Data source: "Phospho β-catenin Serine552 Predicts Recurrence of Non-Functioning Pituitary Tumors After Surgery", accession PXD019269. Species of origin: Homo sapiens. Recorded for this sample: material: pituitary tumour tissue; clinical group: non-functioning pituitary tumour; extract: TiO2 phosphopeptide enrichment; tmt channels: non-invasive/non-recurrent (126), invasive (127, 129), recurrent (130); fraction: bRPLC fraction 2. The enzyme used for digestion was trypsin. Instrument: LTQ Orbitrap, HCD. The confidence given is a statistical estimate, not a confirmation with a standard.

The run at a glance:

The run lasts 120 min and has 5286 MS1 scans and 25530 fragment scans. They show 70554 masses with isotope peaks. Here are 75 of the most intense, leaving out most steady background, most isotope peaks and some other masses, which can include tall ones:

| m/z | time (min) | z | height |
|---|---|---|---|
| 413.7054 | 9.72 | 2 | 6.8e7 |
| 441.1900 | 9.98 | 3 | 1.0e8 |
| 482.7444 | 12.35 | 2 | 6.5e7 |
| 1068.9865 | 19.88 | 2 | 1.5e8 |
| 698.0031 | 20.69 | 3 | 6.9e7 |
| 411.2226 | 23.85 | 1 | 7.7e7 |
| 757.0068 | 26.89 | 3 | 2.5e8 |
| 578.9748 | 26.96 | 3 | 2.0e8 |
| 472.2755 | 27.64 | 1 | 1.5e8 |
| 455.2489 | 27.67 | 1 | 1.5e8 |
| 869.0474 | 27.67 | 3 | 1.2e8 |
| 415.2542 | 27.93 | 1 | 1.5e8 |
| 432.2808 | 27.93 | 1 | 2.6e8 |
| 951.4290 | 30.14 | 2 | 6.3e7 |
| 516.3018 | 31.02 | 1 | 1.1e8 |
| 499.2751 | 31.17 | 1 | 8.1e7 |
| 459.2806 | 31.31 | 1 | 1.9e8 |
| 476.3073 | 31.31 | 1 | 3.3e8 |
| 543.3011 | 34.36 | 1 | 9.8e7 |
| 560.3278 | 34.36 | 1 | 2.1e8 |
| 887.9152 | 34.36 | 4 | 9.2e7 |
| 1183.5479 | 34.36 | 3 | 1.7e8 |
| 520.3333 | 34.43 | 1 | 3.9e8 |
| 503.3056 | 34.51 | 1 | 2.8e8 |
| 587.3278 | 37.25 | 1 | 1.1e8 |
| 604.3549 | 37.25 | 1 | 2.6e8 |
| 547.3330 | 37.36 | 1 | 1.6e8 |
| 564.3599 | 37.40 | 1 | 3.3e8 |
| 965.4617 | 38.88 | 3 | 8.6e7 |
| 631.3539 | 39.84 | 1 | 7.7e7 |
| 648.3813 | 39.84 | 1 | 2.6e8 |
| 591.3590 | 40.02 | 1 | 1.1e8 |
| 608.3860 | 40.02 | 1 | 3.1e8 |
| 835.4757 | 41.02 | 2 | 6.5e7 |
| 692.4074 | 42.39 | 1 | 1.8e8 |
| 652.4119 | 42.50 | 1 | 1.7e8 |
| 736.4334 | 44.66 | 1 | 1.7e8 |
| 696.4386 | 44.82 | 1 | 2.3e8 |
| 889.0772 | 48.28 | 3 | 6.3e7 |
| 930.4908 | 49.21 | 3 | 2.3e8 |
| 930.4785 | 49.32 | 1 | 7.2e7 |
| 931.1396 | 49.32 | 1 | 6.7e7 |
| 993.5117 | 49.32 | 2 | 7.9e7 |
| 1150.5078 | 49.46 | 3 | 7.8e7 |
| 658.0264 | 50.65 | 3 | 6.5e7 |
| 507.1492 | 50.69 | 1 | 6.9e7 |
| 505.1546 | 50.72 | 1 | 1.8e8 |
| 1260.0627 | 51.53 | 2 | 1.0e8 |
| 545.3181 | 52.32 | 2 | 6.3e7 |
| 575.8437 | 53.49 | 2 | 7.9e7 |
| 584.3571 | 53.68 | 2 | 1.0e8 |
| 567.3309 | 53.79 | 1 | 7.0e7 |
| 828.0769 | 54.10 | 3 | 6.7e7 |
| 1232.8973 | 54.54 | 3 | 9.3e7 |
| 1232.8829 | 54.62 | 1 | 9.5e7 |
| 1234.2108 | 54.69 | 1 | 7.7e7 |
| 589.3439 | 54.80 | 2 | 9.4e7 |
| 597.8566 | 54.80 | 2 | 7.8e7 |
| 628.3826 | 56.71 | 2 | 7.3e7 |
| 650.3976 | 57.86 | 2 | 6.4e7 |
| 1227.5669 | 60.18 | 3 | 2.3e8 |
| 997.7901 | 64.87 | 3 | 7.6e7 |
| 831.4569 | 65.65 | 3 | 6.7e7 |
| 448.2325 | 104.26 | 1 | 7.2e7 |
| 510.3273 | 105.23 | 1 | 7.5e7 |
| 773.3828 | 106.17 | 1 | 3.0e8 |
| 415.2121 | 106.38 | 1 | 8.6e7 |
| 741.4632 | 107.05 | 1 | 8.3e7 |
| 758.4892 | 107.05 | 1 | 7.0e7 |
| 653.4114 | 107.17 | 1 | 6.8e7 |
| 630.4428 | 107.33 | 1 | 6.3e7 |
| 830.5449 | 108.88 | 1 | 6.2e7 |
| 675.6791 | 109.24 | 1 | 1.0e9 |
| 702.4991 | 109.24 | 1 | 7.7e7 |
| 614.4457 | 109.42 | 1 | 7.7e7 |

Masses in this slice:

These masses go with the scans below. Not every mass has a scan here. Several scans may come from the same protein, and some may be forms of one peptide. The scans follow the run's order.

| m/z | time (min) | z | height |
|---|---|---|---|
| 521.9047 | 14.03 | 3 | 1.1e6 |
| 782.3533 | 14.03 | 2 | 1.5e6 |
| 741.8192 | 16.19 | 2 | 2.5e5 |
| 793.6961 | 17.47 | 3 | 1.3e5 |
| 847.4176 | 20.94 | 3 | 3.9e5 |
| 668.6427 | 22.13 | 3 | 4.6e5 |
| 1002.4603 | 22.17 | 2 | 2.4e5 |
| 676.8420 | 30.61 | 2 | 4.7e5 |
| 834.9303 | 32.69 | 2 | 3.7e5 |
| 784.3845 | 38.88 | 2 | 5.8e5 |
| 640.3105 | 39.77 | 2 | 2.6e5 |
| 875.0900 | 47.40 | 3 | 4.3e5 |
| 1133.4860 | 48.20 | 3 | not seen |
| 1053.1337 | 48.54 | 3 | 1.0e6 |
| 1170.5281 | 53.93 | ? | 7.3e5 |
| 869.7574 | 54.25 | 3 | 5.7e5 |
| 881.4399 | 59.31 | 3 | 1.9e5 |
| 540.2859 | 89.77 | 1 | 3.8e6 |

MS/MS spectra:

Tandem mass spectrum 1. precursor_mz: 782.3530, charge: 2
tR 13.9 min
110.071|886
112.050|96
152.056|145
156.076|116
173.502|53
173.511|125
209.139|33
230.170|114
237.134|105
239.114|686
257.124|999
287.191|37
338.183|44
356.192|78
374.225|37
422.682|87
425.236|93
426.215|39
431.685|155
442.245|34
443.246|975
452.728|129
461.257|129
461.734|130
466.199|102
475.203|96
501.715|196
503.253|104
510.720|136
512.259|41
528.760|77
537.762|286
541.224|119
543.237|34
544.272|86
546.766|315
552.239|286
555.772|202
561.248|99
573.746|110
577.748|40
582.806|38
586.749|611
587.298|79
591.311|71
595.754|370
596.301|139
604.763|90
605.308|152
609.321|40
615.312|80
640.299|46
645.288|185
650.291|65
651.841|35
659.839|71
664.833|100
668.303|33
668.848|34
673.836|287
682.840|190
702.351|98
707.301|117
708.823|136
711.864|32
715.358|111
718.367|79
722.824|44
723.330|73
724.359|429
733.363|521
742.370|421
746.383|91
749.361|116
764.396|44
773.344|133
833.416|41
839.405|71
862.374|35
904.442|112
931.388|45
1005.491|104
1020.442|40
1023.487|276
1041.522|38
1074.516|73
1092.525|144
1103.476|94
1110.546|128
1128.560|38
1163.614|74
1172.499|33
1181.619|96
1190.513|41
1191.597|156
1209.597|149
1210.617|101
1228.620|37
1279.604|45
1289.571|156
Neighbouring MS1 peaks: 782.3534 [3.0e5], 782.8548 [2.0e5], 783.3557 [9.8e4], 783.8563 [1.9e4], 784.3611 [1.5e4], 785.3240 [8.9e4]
Peak assignments: y2 +HT (257.124), y3 +V (356.192), y5 +TS (544.272), y6 +A (615.312), y7 +S (702.351), y8 +H (839.405), y10 +PS (1023.487), y11++ +S[Phospho] (595.754), b1 +[TMT6plex]-G (287.191), b2 +S (374.225), b3 +S[Phospho] (541.224), b6 +PSH (862.374), b6++ (431.685), b7++ +S (475.203), b8 +A (1020.442), b8++ (510.720), b9++ +T (561.248), b10++ +S (604.763), b12++ +VH (722.824), y2-H2O (239.114), y3-H2O (338.183), y10-H2O (1005.491), y11-H3PO4 (1092.525), y11-H3PO4++ (546.766), y11-H2O++ (586.749), b3-H3PO4 (443.246), b5-H2O (707.301), b6-H3PO4 (764.396), b6-H2O++ (422.682), b7-H2O (931.388), b7-H3PO4++ (426.215), b7-H2O++ (466.199), b8-H3PO4++ (461.734), b8-H2O++ (501.715), b9-H2O (1103.476), b9-H3PO4++ (512.259), b9-H2O++ (552.239), b10-H3PO4 (1110.546), b10-H2O (1190.513), b10-H3PO4++ (555.772), b11-H3PO4 (1209.597), b11-H2O (1289.571), b11-H3PO4++ (605.308), b11-H2O++ (645.288), b12-H3PO4++ (673.836), p-H3PO4++ (733.363), p-H2O++ (773.344), int(VH-CO) (209.139), int(VH) (237.134), imm H (110.071), whole tag (230.170), b12++ isotope (723.330)
Peptide: [TMT6plex]-GSS[Phospho]PSHSATSVHT 0.99

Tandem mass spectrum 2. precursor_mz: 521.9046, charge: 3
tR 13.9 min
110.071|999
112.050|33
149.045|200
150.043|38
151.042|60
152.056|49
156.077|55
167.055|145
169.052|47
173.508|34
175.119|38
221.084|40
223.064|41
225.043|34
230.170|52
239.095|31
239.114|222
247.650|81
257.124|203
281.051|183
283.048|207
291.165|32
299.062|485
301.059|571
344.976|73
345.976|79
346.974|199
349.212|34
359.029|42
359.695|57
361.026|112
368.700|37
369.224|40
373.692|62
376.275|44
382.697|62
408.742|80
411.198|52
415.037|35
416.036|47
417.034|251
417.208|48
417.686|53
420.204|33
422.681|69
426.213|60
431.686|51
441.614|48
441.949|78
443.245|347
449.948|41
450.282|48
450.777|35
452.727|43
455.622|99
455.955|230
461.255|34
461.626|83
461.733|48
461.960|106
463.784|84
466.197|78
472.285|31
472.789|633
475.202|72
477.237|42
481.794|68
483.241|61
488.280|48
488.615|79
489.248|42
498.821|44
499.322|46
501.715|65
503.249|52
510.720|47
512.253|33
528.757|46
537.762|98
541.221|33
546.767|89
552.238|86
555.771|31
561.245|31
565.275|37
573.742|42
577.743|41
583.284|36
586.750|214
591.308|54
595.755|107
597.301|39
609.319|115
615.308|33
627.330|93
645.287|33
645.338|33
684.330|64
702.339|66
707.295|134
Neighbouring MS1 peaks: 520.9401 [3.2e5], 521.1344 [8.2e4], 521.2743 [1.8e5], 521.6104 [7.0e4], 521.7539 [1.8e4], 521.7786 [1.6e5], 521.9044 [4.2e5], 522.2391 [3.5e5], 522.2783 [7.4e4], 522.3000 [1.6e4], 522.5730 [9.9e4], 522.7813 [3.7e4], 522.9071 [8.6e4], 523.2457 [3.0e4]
Same neutral mass as scan 1, in a different charge state and at about the same time. The peaks in common include that scan's b3, b6++, b7++, b8++, b9++, y2, y6 and y7.
Peak assignments: y2 +HT (257.124), y6 (615.308), y7 +S (702.339), y8++ +H (420.204), b3 +[TMT6plex]-GSS[Phospho] (541.221), b6++ +PSH (431.686), b7++ +S (475.202), b8++ +A (510.720), b9++ +T (561.245), y2-H2O (239.114), y6-H2O (597.301), y7-H2O (684.330), y8-H2O++ (411.198), b3-H3PO4 (443.245), b5-H3PO4 (627.330), b5-H2O (707.295), b6-H3PO4++ (382.697), b6-H2O++ (422.681), b7-H3PO4++ (426.213), b7-H2O++ (466.197), b8-H3PO4++ (461.733), b8-H2O++ (501.715), b9-H2O++ (552.238), b10-H3PO4++ (555.771), b11-H2O++ (645.287), p-H3PO4+++ (489.248), imm H (110.071), whole tag (230.170)
Peptide: [TMT6plex]-GSS[Phospho]PSHSATSVHT 0.70 / [TMT6plex]-GSSPS[Phospho]HSATSVHT 0.20
Too few site-determining ions to place the modification firmly.

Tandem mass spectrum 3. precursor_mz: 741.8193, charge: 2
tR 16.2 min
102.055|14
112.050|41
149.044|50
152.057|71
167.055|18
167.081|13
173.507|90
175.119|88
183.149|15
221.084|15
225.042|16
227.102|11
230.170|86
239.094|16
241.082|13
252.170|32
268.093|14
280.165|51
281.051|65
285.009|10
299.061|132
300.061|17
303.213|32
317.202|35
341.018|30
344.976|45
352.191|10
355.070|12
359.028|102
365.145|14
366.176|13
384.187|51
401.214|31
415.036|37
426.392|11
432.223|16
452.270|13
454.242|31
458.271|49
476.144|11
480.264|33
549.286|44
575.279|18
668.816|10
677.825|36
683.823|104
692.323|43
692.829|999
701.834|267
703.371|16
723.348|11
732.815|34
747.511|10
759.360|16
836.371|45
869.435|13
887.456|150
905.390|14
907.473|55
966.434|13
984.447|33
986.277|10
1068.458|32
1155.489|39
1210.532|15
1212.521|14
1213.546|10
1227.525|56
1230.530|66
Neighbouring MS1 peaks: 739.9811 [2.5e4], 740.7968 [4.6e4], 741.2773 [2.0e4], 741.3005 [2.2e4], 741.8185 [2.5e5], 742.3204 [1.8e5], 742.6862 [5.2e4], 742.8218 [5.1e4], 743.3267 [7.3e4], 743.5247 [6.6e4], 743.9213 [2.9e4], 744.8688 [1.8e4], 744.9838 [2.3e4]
Peak assignments: y1 +R (175.119), y3 +PE (401.214), y5 +SS (575.279), y8 +SSS (836.371), b1 +[TMT6plex]-S (317.202), b2 +Y (480.264), y3-NH3 (384.187), y9-H3PO4 (905.390), y10-H3PO4 (1068.458), b3-H3PO4 (549.286), b5-H3PO4 (723.348), b8-H3PO4 (984.447), b10-H3PO4 (1210.532), a2 (452.270), p-H3PO4++ (692.829), p-H2O++ (732.815), int(PE) (227.102), imm E (102.055), whole tag (230.170)
Peptide: [TMT6plex]-SYS[Phospho]SSSSSPER 0.98

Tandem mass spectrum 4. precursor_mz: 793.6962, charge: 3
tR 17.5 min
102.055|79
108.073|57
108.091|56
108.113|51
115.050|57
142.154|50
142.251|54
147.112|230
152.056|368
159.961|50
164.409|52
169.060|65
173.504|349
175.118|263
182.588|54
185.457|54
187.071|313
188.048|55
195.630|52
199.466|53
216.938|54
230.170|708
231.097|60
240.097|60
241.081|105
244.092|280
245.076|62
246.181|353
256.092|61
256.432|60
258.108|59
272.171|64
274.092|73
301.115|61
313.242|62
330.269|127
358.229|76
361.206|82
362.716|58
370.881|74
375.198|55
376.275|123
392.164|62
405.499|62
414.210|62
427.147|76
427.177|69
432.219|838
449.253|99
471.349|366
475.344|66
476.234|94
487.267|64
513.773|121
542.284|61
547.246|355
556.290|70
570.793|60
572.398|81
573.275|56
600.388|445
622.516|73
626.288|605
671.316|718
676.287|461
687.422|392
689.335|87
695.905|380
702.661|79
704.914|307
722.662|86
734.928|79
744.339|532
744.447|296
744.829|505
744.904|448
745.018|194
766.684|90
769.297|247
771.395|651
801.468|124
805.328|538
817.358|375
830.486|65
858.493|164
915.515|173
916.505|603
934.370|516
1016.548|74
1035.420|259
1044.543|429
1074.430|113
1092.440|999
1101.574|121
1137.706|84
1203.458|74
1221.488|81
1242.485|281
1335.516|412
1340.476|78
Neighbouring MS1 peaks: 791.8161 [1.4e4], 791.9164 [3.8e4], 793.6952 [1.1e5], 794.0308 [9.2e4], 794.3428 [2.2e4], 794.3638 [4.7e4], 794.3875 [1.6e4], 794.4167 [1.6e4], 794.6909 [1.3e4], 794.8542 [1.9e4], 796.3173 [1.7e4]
Peak assignments: y1 +R (175.118), y3 +AE (375.198), y4 +G (432.219), y5 +D (547.246), y6 +E (676.287), y7 +E (805.328), y8 +E (934.370), y9 +T (1035.420), y10 +G (1092.440), y11 +E (1221.488), y13 +GG (1335.516), b2 +K[TMT6plex]L (471.349), b3 +E (600.388), b4 +S (687.422), b5 +G (744.447), b6 +G (801.468), b7 +G (858.493), b8 +G (915.515), b9 +E (1044.543), b10 +G (1101.574), y4-H2O (414.210), y10-H2O (1074.430), y11-H2O (1203.458), b8-H2O++ (449.253), b9-H2O++ (513.773), b10-H2O++ (542.284), b11-H2O++ (570.793), a1 (330.269), a3 (572.398), a7 (830.486), a9 (1016.548), int(GG) (115.050), int(GE-H2O) (169.060), int(GE) (187.071), int(TE) (231.097), int(GAE-H2O) (240.097), int(GGE) (244.092), int(ED) (245.076), int(GAE) (258.108), int(GGGE) (301.115), imm E (102.055), whole tag (230.170)
Peptide: K[TMT6plex]LESGGGGEGGEGTEEEDGAER 0.99

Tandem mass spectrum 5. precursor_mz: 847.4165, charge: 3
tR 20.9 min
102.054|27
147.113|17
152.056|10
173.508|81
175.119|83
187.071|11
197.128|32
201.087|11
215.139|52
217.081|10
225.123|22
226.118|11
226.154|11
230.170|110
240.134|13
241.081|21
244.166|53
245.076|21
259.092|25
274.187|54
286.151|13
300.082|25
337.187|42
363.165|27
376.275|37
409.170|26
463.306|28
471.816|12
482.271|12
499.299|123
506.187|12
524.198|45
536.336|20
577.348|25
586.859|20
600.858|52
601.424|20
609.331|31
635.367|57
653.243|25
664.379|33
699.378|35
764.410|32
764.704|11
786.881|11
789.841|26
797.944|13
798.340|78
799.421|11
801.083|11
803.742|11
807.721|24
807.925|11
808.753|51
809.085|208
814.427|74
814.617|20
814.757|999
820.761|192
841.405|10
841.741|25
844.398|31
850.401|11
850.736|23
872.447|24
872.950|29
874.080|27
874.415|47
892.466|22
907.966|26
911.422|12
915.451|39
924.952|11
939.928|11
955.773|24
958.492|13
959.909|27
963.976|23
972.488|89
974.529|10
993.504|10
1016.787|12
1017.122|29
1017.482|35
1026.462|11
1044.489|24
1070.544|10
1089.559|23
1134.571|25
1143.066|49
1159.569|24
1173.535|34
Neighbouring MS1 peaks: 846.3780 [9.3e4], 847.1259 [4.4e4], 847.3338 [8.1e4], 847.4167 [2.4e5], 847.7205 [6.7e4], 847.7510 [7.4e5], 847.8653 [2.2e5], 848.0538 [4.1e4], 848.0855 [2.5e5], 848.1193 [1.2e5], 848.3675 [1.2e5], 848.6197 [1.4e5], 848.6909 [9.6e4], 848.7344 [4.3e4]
Peak assignments: y1 +R (175.119), y4 +PVQ (499.299), y6 +AE (699.378), y8 +SE (915.451), y9 +E (1044.489), y10 +E (1173.535), b4++ (471.816), b5++ +E (536.336), b6++ +E (600.858), y2-NH3 (286.151), y4-NH3 (482.271), b4-NH3++ (463.306), b7-H3PO4++ (635.367), b9-H3PO4++ (764.410), b10-H3PO4++ (807.925), b11-H3PO4++ (872.447), b12-H3PO4++ (907.966), b13-H3PO4++ (972.488), b15-H3PO4++ (1070.544), b16-H3PO4++ (1134.571), p-H3PO4+++ (814.757), p-NH3+++ (841.741), int(PV) (197.128), int(EA) (201.087), int(ES) (217.081), int(EE-H2O) (241.081), int(EE) (259.092), imm E (102.054), whole tag (230.170), b11-H3PO4++ isotope (872.950)
Peptide: [TMT6plex]-K[TMT6plex]QAREES[Phospho]EESEAEPVQR 0.99

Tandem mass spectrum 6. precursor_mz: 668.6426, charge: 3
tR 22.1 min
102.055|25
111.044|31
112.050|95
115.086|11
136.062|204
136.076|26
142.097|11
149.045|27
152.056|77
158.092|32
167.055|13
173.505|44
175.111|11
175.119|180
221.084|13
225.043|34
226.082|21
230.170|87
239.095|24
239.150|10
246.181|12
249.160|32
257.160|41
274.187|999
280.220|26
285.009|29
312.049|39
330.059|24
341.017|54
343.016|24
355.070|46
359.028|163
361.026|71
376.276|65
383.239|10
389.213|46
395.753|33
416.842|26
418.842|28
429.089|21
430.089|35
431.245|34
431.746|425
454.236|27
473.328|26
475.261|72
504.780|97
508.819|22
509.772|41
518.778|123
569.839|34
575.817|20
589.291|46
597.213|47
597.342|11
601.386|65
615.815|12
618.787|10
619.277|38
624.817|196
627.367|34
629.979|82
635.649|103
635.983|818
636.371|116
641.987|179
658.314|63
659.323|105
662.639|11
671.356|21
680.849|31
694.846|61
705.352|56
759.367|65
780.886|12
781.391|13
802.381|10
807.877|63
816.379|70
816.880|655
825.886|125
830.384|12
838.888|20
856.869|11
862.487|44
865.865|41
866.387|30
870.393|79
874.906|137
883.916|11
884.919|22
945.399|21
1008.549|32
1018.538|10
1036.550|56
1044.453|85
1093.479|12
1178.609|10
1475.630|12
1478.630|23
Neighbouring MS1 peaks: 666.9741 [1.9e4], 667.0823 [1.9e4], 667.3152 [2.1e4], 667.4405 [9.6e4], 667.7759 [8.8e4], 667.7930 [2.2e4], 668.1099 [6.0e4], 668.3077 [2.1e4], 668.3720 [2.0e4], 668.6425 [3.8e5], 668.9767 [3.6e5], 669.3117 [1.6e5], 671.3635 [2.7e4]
Peak assignments: y1 +R (175.119), y2 +V (274.187), y3 +D (389.213), y5 +AE (589.291), b3 +[TMT6plex]-K[TMT6plex]C[Carbamidomethyl]D (862.487), b3++ (431.746), b4++ +S (475.261), b5 +S (1036.550), b5++ (518.778), b7++ +PD (624.817), b11++ (865.865), y1-NH3 (158.092), y2-NH3 (257.160), y6-H3PO4 (658.314), y8-H3PO4 (870.393), y10-H3PO4 (1044.453), b5-H2O (1018.538), b5-H2O++ (509.772), b7-H2O++ (615.815), b8-H3PO4++ (659.323), b9-H3PO4++ (694.846), b10-H3PO4++ (759.367), b11-H3PO4++ (816.880), b11-H2O++ (856.869), a5 (1008.549), p-H3PO4+++ (635.983), p-H2O+++ (662.639), imm E (102.055), whole tag (230.170)
Peptide: [TMT6plex]-K[TMT6plex]C[Carbamidomethyl]DSSPDS[Phospho]AEDVR 0.99

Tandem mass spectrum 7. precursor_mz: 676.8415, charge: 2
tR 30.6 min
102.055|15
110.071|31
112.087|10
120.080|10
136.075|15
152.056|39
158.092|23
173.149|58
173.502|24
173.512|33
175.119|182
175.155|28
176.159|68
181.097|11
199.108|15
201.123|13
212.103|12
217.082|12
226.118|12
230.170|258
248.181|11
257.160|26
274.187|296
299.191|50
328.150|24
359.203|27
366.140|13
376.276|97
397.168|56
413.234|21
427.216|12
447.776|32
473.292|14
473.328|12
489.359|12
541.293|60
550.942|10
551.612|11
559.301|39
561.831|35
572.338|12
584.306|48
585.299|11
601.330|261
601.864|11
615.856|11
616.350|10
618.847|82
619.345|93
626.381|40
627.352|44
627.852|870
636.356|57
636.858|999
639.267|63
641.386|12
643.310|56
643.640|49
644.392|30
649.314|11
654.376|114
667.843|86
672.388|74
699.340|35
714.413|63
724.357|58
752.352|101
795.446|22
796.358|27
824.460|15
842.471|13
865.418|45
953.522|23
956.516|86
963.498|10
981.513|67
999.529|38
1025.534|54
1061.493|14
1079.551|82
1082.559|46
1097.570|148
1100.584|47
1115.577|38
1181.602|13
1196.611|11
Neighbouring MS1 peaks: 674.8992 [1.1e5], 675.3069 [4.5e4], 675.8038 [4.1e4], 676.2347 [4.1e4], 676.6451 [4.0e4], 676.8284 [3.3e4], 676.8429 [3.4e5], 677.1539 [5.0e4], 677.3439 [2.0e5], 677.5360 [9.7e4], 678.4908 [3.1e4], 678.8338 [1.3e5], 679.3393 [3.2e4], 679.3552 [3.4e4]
Peak assignments: y1 +R (175.119), y2 +V (274.187), y5 +PTE (601.330), y6 +I (714.413), y7 +Q (842.471), y8 +N (956.516), b1 +[TMT6plex]-S[Phospho] (397.168), b3 +NQ (639.267), b4 +I (752.352), y1-NH3 (158.092), y2-NH3 (257.160), y5-NH3 (584.306), y7-H2O (824.460), b2-H3PO4 (413.234), b3-H3PO4 (541.293), b4-H3PO4 (654.376), b7-H3PO4 (981.513), b7-H2O (1061.493), a4 (724.357), p-H3PO4++ (627.852), int(PT-H2O) (181.097), int(PT) (199.108), int(PTE) (328.150), int(PTEV) (427.216), imm E (102.055), imm R-NH3 (112.087), whole tag (230.170)
Peptide: [TMT6plex]-S[Phospho]NQIPTEVR 0.99

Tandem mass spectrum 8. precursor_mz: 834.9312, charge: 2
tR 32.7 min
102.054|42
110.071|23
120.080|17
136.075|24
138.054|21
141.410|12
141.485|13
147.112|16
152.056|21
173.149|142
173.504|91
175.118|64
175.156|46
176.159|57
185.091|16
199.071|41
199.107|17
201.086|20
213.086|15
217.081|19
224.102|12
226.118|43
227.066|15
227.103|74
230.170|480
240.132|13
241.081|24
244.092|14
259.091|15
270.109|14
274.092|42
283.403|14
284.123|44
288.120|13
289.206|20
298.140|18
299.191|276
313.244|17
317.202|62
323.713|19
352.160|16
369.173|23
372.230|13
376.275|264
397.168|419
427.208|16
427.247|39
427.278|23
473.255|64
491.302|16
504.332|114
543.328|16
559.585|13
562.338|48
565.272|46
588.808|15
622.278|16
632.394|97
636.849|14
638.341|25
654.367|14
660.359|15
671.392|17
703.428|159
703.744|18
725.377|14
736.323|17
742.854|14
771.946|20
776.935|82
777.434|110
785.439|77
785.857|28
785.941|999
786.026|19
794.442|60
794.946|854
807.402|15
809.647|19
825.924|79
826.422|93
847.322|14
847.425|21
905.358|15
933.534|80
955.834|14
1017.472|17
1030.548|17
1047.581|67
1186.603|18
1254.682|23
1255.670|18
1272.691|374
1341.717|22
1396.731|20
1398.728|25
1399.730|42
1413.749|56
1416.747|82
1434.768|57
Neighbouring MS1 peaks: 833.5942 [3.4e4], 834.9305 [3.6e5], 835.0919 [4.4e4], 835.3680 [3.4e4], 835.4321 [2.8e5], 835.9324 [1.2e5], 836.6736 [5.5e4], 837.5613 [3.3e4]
Peak assignments: y1 +K[TMT6plex] (376.275), y2 +Q (504.332), y3 +Q (632.394), y4 +A (703.428), y6 +VM (933.534), y7 +N (1047.581), y9 +PQ (1272.691), y9++ (636.849), b1 +[TMT6plex]-S[Phospho] (397.168), b3 +PQ (622.278), b4 +N (736.323), y7-NH3 (1030.548), y9-NH3 (1255.670), b4-H3PO4 (638.341), a1 (369.173), p-H3PO4++ (785.941), p-H2O++ (825.924), p-NH3++ (826.422), int(PQ) (226.118), whole tag (230.170)
Peptide: [TMT6plex]-S[Phospho]PQNVMAQQK[TMT6plex] 0.99

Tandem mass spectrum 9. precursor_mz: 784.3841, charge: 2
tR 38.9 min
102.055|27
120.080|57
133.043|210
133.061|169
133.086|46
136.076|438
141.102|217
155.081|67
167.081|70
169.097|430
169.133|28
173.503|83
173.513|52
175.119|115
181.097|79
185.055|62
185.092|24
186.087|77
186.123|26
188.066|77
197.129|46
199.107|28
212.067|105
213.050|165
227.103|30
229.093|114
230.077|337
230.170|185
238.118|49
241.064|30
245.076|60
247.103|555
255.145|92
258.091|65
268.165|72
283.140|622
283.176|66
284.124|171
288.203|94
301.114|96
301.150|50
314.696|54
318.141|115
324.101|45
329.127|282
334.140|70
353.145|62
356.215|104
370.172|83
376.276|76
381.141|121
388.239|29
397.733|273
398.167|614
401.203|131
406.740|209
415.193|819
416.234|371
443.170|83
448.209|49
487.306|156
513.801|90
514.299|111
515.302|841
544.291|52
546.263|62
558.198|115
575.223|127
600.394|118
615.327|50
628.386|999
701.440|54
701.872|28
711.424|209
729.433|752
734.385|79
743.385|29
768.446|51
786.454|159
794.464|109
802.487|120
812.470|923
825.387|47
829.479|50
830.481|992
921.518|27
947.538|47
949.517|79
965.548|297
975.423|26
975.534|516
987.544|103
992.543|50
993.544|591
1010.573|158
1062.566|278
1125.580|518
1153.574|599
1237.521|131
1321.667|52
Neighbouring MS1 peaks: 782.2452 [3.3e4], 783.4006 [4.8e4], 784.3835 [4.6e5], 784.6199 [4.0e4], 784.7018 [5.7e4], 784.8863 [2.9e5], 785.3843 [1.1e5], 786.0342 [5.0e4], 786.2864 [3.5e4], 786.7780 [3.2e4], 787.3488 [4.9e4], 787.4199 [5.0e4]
Peak assignments: -
Peptide: unidentified

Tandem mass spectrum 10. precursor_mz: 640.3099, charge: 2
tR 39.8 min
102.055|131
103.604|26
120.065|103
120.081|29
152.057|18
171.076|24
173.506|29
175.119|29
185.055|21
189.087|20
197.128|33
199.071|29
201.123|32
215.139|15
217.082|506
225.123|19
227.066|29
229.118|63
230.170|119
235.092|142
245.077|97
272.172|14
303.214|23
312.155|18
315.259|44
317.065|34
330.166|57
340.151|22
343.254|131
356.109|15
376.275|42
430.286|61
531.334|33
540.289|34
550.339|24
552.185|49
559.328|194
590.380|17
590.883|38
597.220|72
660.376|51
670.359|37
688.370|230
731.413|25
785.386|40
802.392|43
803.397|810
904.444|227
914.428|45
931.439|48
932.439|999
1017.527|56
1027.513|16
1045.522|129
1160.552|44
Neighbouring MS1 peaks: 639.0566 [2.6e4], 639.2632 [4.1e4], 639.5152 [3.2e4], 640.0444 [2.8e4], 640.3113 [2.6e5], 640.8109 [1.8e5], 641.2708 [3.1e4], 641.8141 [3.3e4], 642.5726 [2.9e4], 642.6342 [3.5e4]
Peak assignments: y1 +T (120.065), y2 +D (235.092), b1 +[TMT6plex]-I (343.254), b2 +S (430.286), b3 +E (559.328), b4 +E (688.370), b5 +D (803.397), b6 +E (932.439), b7 +L (1045.522), b8 +D (1160.552), y1-H2O (102.055), y2-H2O (217.082), y3-H2O (330.166), b4-H2O (670.359), b5-H2O (785.386), b6-H2O (914.428), b7-H2O (1027.513), a1 (315.259), a3 (531.334), a4 (660.376), a6 (904.444), a7 (1017.527), int(LD-CO) (201.123), int(ED-H2O) (227.066), int(LD) (229.118), int(ED) (245.077), whole tag (230.170)
Peptide: [TMT6plex]-ISEEDELDT 0.99

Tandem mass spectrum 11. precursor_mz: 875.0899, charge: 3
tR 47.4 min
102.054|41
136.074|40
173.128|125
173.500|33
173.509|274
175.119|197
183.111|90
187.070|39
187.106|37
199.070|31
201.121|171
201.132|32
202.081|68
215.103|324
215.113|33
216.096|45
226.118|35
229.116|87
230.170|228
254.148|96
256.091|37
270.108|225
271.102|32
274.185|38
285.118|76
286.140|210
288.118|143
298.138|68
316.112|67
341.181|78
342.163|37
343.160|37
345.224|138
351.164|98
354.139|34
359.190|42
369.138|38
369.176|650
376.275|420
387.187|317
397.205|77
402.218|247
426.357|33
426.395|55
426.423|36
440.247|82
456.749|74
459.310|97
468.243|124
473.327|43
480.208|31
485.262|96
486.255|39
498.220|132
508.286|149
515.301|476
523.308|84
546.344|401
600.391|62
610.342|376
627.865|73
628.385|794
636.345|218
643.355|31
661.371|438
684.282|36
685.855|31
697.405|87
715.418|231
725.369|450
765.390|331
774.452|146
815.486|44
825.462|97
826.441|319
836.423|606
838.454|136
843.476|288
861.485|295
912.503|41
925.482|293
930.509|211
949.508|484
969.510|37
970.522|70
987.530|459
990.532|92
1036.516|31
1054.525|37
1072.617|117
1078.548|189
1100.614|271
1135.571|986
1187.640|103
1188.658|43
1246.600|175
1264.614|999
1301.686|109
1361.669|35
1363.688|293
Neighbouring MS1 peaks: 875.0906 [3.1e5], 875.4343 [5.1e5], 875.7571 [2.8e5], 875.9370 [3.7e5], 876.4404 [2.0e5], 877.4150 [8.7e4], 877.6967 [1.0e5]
Peak assignments: y1 +K[TMT6plex] (376.275), y2 +M[Oxidation] (523.308), y3 +S (610.342), y4 +D (725.369), y5 +L (838.454), y6 +S (925.482), y7 +E (1054.525), b2 +[TMT6plex]-GD (402.218), b3 +I (515.301), b4 +I (628.385), b5 +S (715.418), b6 +Q (843.476), b7 +S (930.509), b8 +G (987.530), b9 +L (1100.614), b10 +S (1187.640), b11 +N (1301.686), y2-CH4SO (459.310), y3-CH4SO (546.344), y4-CH4SO (661.371), y5-CH4SO (774.452), y6-CH4SO (861.485), y7-CH4SO (990.532), y7-H2O (1036.516), b5-H2O (697.405), b6-H2O (825.462), b7-H2O (912.503), a4 (600.391), a6 (815.486), a9 (1072.617), imm E (102.054), whole tag (230.170)
Peptide: [TMT6plex]-GDIISQSGLSNS[Phospho]TESLDSM[Oxidation]K[TMT6plex] 0.75 / [TMT6plex]-GDIISQSGLSNST[Phospho]ESLDSM[Oxidation]K[TMT6plex] 0.20
Too few site-determining ions to place the modification firmly.

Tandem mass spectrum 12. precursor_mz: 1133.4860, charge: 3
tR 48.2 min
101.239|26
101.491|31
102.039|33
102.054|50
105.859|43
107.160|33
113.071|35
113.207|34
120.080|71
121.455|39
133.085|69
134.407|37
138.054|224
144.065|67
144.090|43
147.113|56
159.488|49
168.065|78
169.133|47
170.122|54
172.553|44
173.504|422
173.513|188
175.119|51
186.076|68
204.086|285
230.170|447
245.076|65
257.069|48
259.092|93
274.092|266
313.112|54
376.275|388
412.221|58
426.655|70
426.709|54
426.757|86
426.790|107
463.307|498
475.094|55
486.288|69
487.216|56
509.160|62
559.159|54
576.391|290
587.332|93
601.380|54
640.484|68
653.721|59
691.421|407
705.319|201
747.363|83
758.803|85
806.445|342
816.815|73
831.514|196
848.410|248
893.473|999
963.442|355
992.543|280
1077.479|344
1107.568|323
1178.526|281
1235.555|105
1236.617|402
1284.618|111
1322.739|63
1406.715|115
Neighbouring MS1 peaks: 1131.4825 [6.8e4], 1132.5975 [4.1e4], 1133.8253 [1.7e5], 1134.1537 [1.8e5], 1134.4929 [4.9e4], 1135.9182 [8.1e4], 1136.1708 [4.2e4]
Peak assignments: y1 +K[TMT6plex] (376.275), y2 +S (463.307), y3 +L (576.391), y4 +D (691.421), y5 +D (806.445), y6 +S (893.473), y7 +V (992.543), y8 +D (1107.568), y9 +E (1236.617), y11 +GI (1406.715), b2 +[TMT6plex]-QQ (486.288), b3 +T (587.332), b4 +C[Carbamidomethyl] (747.363), b5 +T (848.410), b6 +D (963.442), b7 +N (1077.479), b8 +T (1178.526), b9 +G (1235.555), int(ED) (245.076), imm E (102.054), whole tag (230.170)
Peptide: [TMT6plex]-QQTC[Carbamidomethyl]TDNTGDS[Phospho]DDSASGIEDVSDDLSK[TMT6plex] 0.55 / [TMT6plex]-QQTC[Carbamidomethyl]TDNTGDSDDS[Phospho]ASGIEDVSDDLSK[TMT6plex] 0.25 / [TMT6plex]-QQTC[Carbamidomethyl]TDNTGDSDDSAS[Phospho]GIEDVSDDLSK[TMT6plex] 0.20
Too few site-determining ions to place the modification firmly.

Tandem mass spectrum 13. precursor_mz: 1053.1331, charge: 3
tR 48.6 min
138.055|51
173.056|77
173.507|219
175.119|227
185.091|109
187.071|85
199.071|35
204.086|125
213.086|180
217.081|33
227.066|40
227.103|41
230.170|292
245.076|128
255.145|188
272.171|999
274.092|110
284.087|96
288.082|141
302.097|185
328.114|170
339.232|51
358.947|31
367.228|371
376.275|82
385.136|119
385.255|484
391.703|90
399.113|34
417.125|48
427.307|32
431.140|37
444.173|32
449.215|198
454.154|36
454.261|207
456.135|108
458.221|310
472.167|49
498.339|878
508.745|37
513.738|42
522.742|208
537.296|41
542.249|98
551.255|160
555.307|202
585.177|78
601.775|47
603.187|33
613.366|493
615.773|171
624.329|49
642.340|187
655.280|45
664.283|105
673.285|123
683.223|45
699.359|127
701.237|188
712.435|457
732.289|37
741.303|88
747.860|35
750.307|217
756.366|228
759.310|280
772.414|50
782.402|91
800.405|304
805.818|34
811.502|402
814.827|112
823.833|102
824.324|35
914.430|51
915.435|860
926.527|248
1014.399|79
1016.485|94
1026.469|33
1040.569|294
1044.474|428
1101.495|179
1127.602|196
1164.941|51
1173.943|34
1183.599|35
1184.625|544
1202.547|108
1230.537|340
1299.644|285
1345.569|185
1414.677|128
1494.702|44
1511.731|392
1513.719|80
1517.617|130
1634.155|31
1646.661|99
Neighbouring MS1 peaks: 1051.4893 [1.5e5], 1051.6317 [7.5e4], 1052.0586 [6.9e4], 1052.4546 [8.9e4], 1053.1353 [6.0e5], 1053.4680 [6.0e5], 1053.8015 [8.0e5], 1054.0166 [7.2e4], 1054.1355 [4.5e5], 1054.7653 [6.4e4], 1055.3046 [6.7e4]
Peak assignments: y1 +R (175.119), y2 +P (272.171), y3 +L (385.255), y4 +L (498.339), y5 +D (613.366), y6 +V (712.435), y7 +V (811.502), y8 +D (926.527), y9 +N (1040.569), y10 +S (1127.602), y11 +G (1184.625), y12 +D (1299.644), y13 +D (1414.677), y14 +P (1511.731), y14++ (756.366), b1 +[TMT6plex]-H (367.228), b2 +S (454.261), b3 +T (555.307), b4 +S (642.340), b5 +G (699.359), b6 +T (800.405), b7 +D (915.435), b7++ (458.221), b8 +E (1044.474), b8++ (522.742), b9 +G (1101.495), b9++ (551.255), b10 +E (1230.537), b10++ (615.773), b11 +D (1345.569), b11++ (673.285), b13 +GD (1517.617), b13++ (759.310), b14 +E (1646.661), b14++ (823.833), b21++ (1173.943), y2-NH3 (255.145), y14-NH3 (1494.702), y14-NH3++ (747.860), b3-H2O (537.296), b4-H2O (624.329), b6-H2O (782.402), b6-H2O++ (391.703), b7-H2O++ (449.215), b8-H2O (1026.469), b8-H2O++ (513.738), b9-H2O++ (542.249), b11-H2O++ (664.283), b13-H2O++ (750.307), b14-H2O++ (814.827), b21-H2O++ (1164.941), a1 (339.232), a6 (772.414), a8 (1016.485), a10 (1202.547), int(DG) (173.056), int(PD-CO) (185.091), int(EG) (187.071), int(TD-H2O) (199.071), int(PD) (213.086), int(TD) (217.081), int(DE-H2O) (227.066), int(EP) (227.103), int(DE) (245.076), int(DEG-H2O) (284.087), int(DGD) (288.082), int(DEG) (302.097), int(PDD) (328.114), int(PDDG) (385.136), int(EDGD) (417.125), int(DEGE) (431.140), int(PDDGS) (472.167), whole tag (230.170)
Peptide: [TMT6plex]-HSTSGTDEGEDGDEPDDGSNDVVDLLPR 0.99

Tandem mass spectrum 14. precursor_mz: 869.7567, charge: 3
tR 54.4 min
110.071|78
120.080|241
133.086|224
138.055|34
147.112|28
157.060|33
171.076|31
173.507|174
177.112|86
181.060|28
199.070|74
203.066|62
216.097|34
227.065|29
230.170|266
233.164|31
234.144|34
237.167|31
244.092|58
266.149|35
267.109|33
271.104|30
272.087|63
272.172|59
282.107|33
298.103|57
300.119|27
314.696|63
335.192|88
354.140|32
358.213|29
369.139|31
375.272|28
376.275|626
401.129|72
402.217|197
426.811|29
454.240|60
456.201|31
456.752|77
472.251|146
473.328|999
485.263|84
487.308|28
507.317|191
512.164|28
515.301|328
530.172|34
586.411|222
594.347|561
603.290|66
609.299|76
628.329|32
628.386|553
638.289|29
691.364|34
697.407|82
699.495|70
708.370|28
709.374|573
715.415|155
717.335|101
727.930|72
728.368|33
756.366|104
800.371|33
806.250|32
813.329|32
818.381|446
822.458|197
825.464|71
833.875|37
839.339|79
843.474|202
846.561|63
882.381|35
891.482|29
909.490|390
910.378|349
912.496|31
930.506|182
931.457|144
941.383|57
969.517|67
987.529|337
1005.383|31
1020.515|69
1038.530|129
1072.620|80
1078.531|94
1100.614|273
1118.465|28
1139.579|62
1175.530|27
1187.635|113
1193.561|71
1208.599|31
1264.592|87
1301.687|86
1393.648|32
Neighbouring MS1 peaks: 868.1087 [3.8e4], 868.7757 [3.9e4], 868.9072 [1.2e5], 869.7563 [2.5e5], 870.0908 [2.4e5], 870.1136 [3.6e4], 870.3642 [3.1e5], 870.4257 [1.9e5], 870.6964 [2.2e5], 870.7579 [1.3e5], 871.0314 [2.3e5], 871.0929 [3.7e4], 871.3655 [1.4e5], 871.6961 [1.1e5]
Peak assignments: y1 +K[TMT6plex] (376.275), y2 +M (507.317), y3 +S (594.347), y4 +D (709.374), y5 +L (822.458), y6 +S (909.490), y7 +E (1038.530), y8 +T (1139.579), b2 +[TMT6plex]-GD (402.217), b3 +I (515.301), b4 +I (628.386), b5 +S (715.415), b6 +Q (843.474), b7 +S (930.506), b8 +G (987.529), b9 +L (1100.614), b10 +S (1187.635), b11 +N (1301.687), y4-H2O (691.364), y6-H2O (891.482), y7-H2O (1020.515), y9-H3PO4 (1208.599), b5-H2O (697.407), b6-H2O (825.464), b7-H2O (912.496), b8-H2O (969.517), a3 (487.308), a9 (1072.620), int(DS) (203.066), int(SQ) (216.097), whole tag (230.170)
Peptide: [TMT6plex]-GDIISQSGLSNS[Phospho]TESLDSMK[TMT6plex] 0.95

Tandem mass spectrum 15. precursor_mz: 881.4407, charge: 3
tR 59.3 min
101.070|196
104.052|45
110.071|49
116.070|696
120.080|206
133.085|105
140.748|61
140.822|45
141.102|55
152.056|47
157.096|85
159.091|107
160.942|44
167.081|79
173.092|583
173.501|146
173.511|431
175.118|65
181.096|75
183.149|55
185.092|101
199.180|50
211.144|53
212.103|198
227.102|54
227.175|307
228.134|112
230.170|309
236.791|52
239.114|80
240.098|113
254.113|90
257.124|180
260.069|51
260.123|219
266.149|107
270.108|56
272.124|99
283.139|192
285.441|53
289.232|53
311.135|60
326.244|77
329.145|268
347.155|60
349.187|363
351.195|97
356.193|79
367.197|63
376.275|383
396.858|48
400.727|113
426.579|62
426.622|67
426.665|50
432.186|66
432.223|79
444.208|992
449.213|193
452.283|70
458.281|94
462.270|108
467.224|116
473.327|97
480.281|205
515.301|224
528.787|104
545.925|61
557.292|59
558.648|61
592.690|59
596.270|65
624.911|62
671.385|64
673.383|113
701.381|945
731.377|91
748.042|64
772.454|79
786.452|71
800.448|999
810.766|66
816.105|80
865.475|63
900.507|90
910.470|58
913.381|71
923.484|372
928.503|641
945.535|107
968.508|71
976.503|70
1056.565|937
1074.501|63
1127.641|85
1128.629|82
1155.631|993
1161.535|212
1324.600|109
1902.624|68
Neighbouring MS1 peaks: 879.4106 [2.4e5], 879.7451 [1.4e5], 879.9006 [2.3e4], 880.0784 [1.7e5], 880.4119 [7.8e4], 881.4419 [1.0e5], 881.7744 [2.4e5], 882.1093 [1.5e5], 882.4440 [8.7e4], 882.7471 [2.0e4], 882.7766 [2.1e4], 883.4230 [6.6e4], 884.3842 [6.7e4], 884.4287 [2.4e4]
Peak assignments: y1 +P (116.070), y2 +G (173.092), y3 +S (260.123), y4 +S (347.155), y5 +P (444.208), y6 +L (557.292), y10 (923.484), b2 +[TMT6plex]-EV (458.281), b3 +G (515.301), b4 +W (701.381), b5 +V (800.448), b6 +Q (928.503), b7 +Q (1056.565), b8 +V (1155.631), y4-H2O (329.145), a4 (673.383), a5 (772.454), a6 (900.507), a8 (1127.641), int(VG) (157.096), int(PS-H2O) (167.081), int(LP-CO) (183.149), int(PS) (185.092), int(LP) (211.144), int(PN) (212.103), int(VQ) (228.134), int(PSS-H2O) (254.113), int(QQ) (257.124), int(PPA) (266.149), int(PSS) (272.124), int(PNA) (283.139), int(VQQ) (356.193), int(PPAT) (367.197), int(PPATL) (480.281), imm Q (101.070), imm W (159.091), whole tag (230.170)
Peptide: [TMT6plex]-EVGWVQQVPNATT[Phospho]PPATLPSSGP 0.80 / [TMT6plex]-EVGWVQQVPNAT[Phospho]TPPATLPSSGP 0.20
Too few site-determining ions to place the modification firmly.

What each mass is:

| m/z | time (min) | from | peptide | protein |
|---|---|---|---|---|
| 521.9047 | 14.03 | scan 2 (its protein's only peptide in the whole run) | [TMT6plex]-GSS[Phospho]PSHSATSVHT (site uncertain) | MTMR1 (rests on one peptide) |
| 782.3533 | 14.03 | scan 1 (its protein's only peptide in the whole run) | [TMT6plex]-GSS[Phospho]PSHSATSVHT | MTMR1 (rests on one peptide) |
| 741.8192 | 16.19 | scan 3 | [TMT6plex]-SYS[Phospho]SSSSSPER | ZRANB2 |
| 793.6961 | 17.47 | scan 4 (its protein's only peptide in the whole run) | K[TMT6plex]LESGGGGEGGEGTEEEDGAER | PRMT6 (rests on one peptide) |
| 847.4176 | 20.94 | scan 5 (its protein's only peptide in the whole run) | [TMT6plex]-K[TMT6plex]QAREES[Phospho]EESEAEPVQR | HIRIP3 (rests on one peptide) |
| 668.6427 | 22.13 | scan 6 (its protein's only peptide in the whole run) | [TMT6plex]-K[TMT6plex]C[Carbamidomethyl]DSSPDS[Phospho]AEDVR | AHSG (rests on one peptide) |
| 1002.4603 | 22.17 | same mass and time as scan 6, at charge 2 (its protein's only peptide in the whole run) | [TMT6plex]-K[TMT6plex]C[Carbamidomethyl]DSSPDS[Phospho]AEDVR | AHSG (rests on one peptide) |
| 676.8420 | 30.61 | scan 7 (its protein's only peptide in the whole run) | [TMT6plex]-S[Phospho]NQIPTEVR | FUNDC2 (rests on one peptide) |
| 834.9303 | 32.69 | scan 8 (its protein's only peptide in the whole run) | [TMT6plex]-S[Phospho]PQNVMAQQK[TMT6plex] | KIAA1549L (rests on one peptide) |
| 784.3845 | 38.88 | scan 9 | unknown | - |
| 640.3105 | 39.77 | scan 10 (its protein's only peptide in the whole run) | [TMT6plex]-ISEEDELDT | PEA15 (rests on one peptide) |
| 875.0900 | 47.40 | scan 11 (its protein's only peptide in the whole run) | [TMT6plex]-GDIISQSGLSNS[Phospho]TESLDSM[Oxidation]K[TMT6plex] (site uncertain) | DLGAP1 (rests on one peptide) |
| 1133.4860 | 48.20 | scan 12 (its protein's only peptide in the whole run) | [TMT6plex]-QQTC[Carbamidomethyl]TDNTGDS[Phospho]DDSASGIEDVSDDLSK[TMT6plex] (site uncertain) | TUT4 (rests on one peptide) |
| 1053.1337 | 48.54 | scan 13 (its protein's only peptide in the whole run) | [TMT6plex]-HSTSGTDEGEDGDEPDDGSNDVVDLLPR | CKAP5 (rests on one peptide) |
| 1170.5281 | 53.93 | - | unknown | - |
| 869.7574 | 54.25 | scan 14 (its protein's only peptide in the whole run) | [TMT6plex]-GDIISQSGLSNS[Phospho]TESLDSMK[TMT6plex] | DLGAP1 (rests on one peptide) |
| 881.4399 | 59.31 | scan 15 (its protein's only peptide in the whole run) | [TMT6plex]-EVGWVQQVPNATT[Phospho]PPATLPSSGP (site uncertain) | CYGB (rests on one peptide) |
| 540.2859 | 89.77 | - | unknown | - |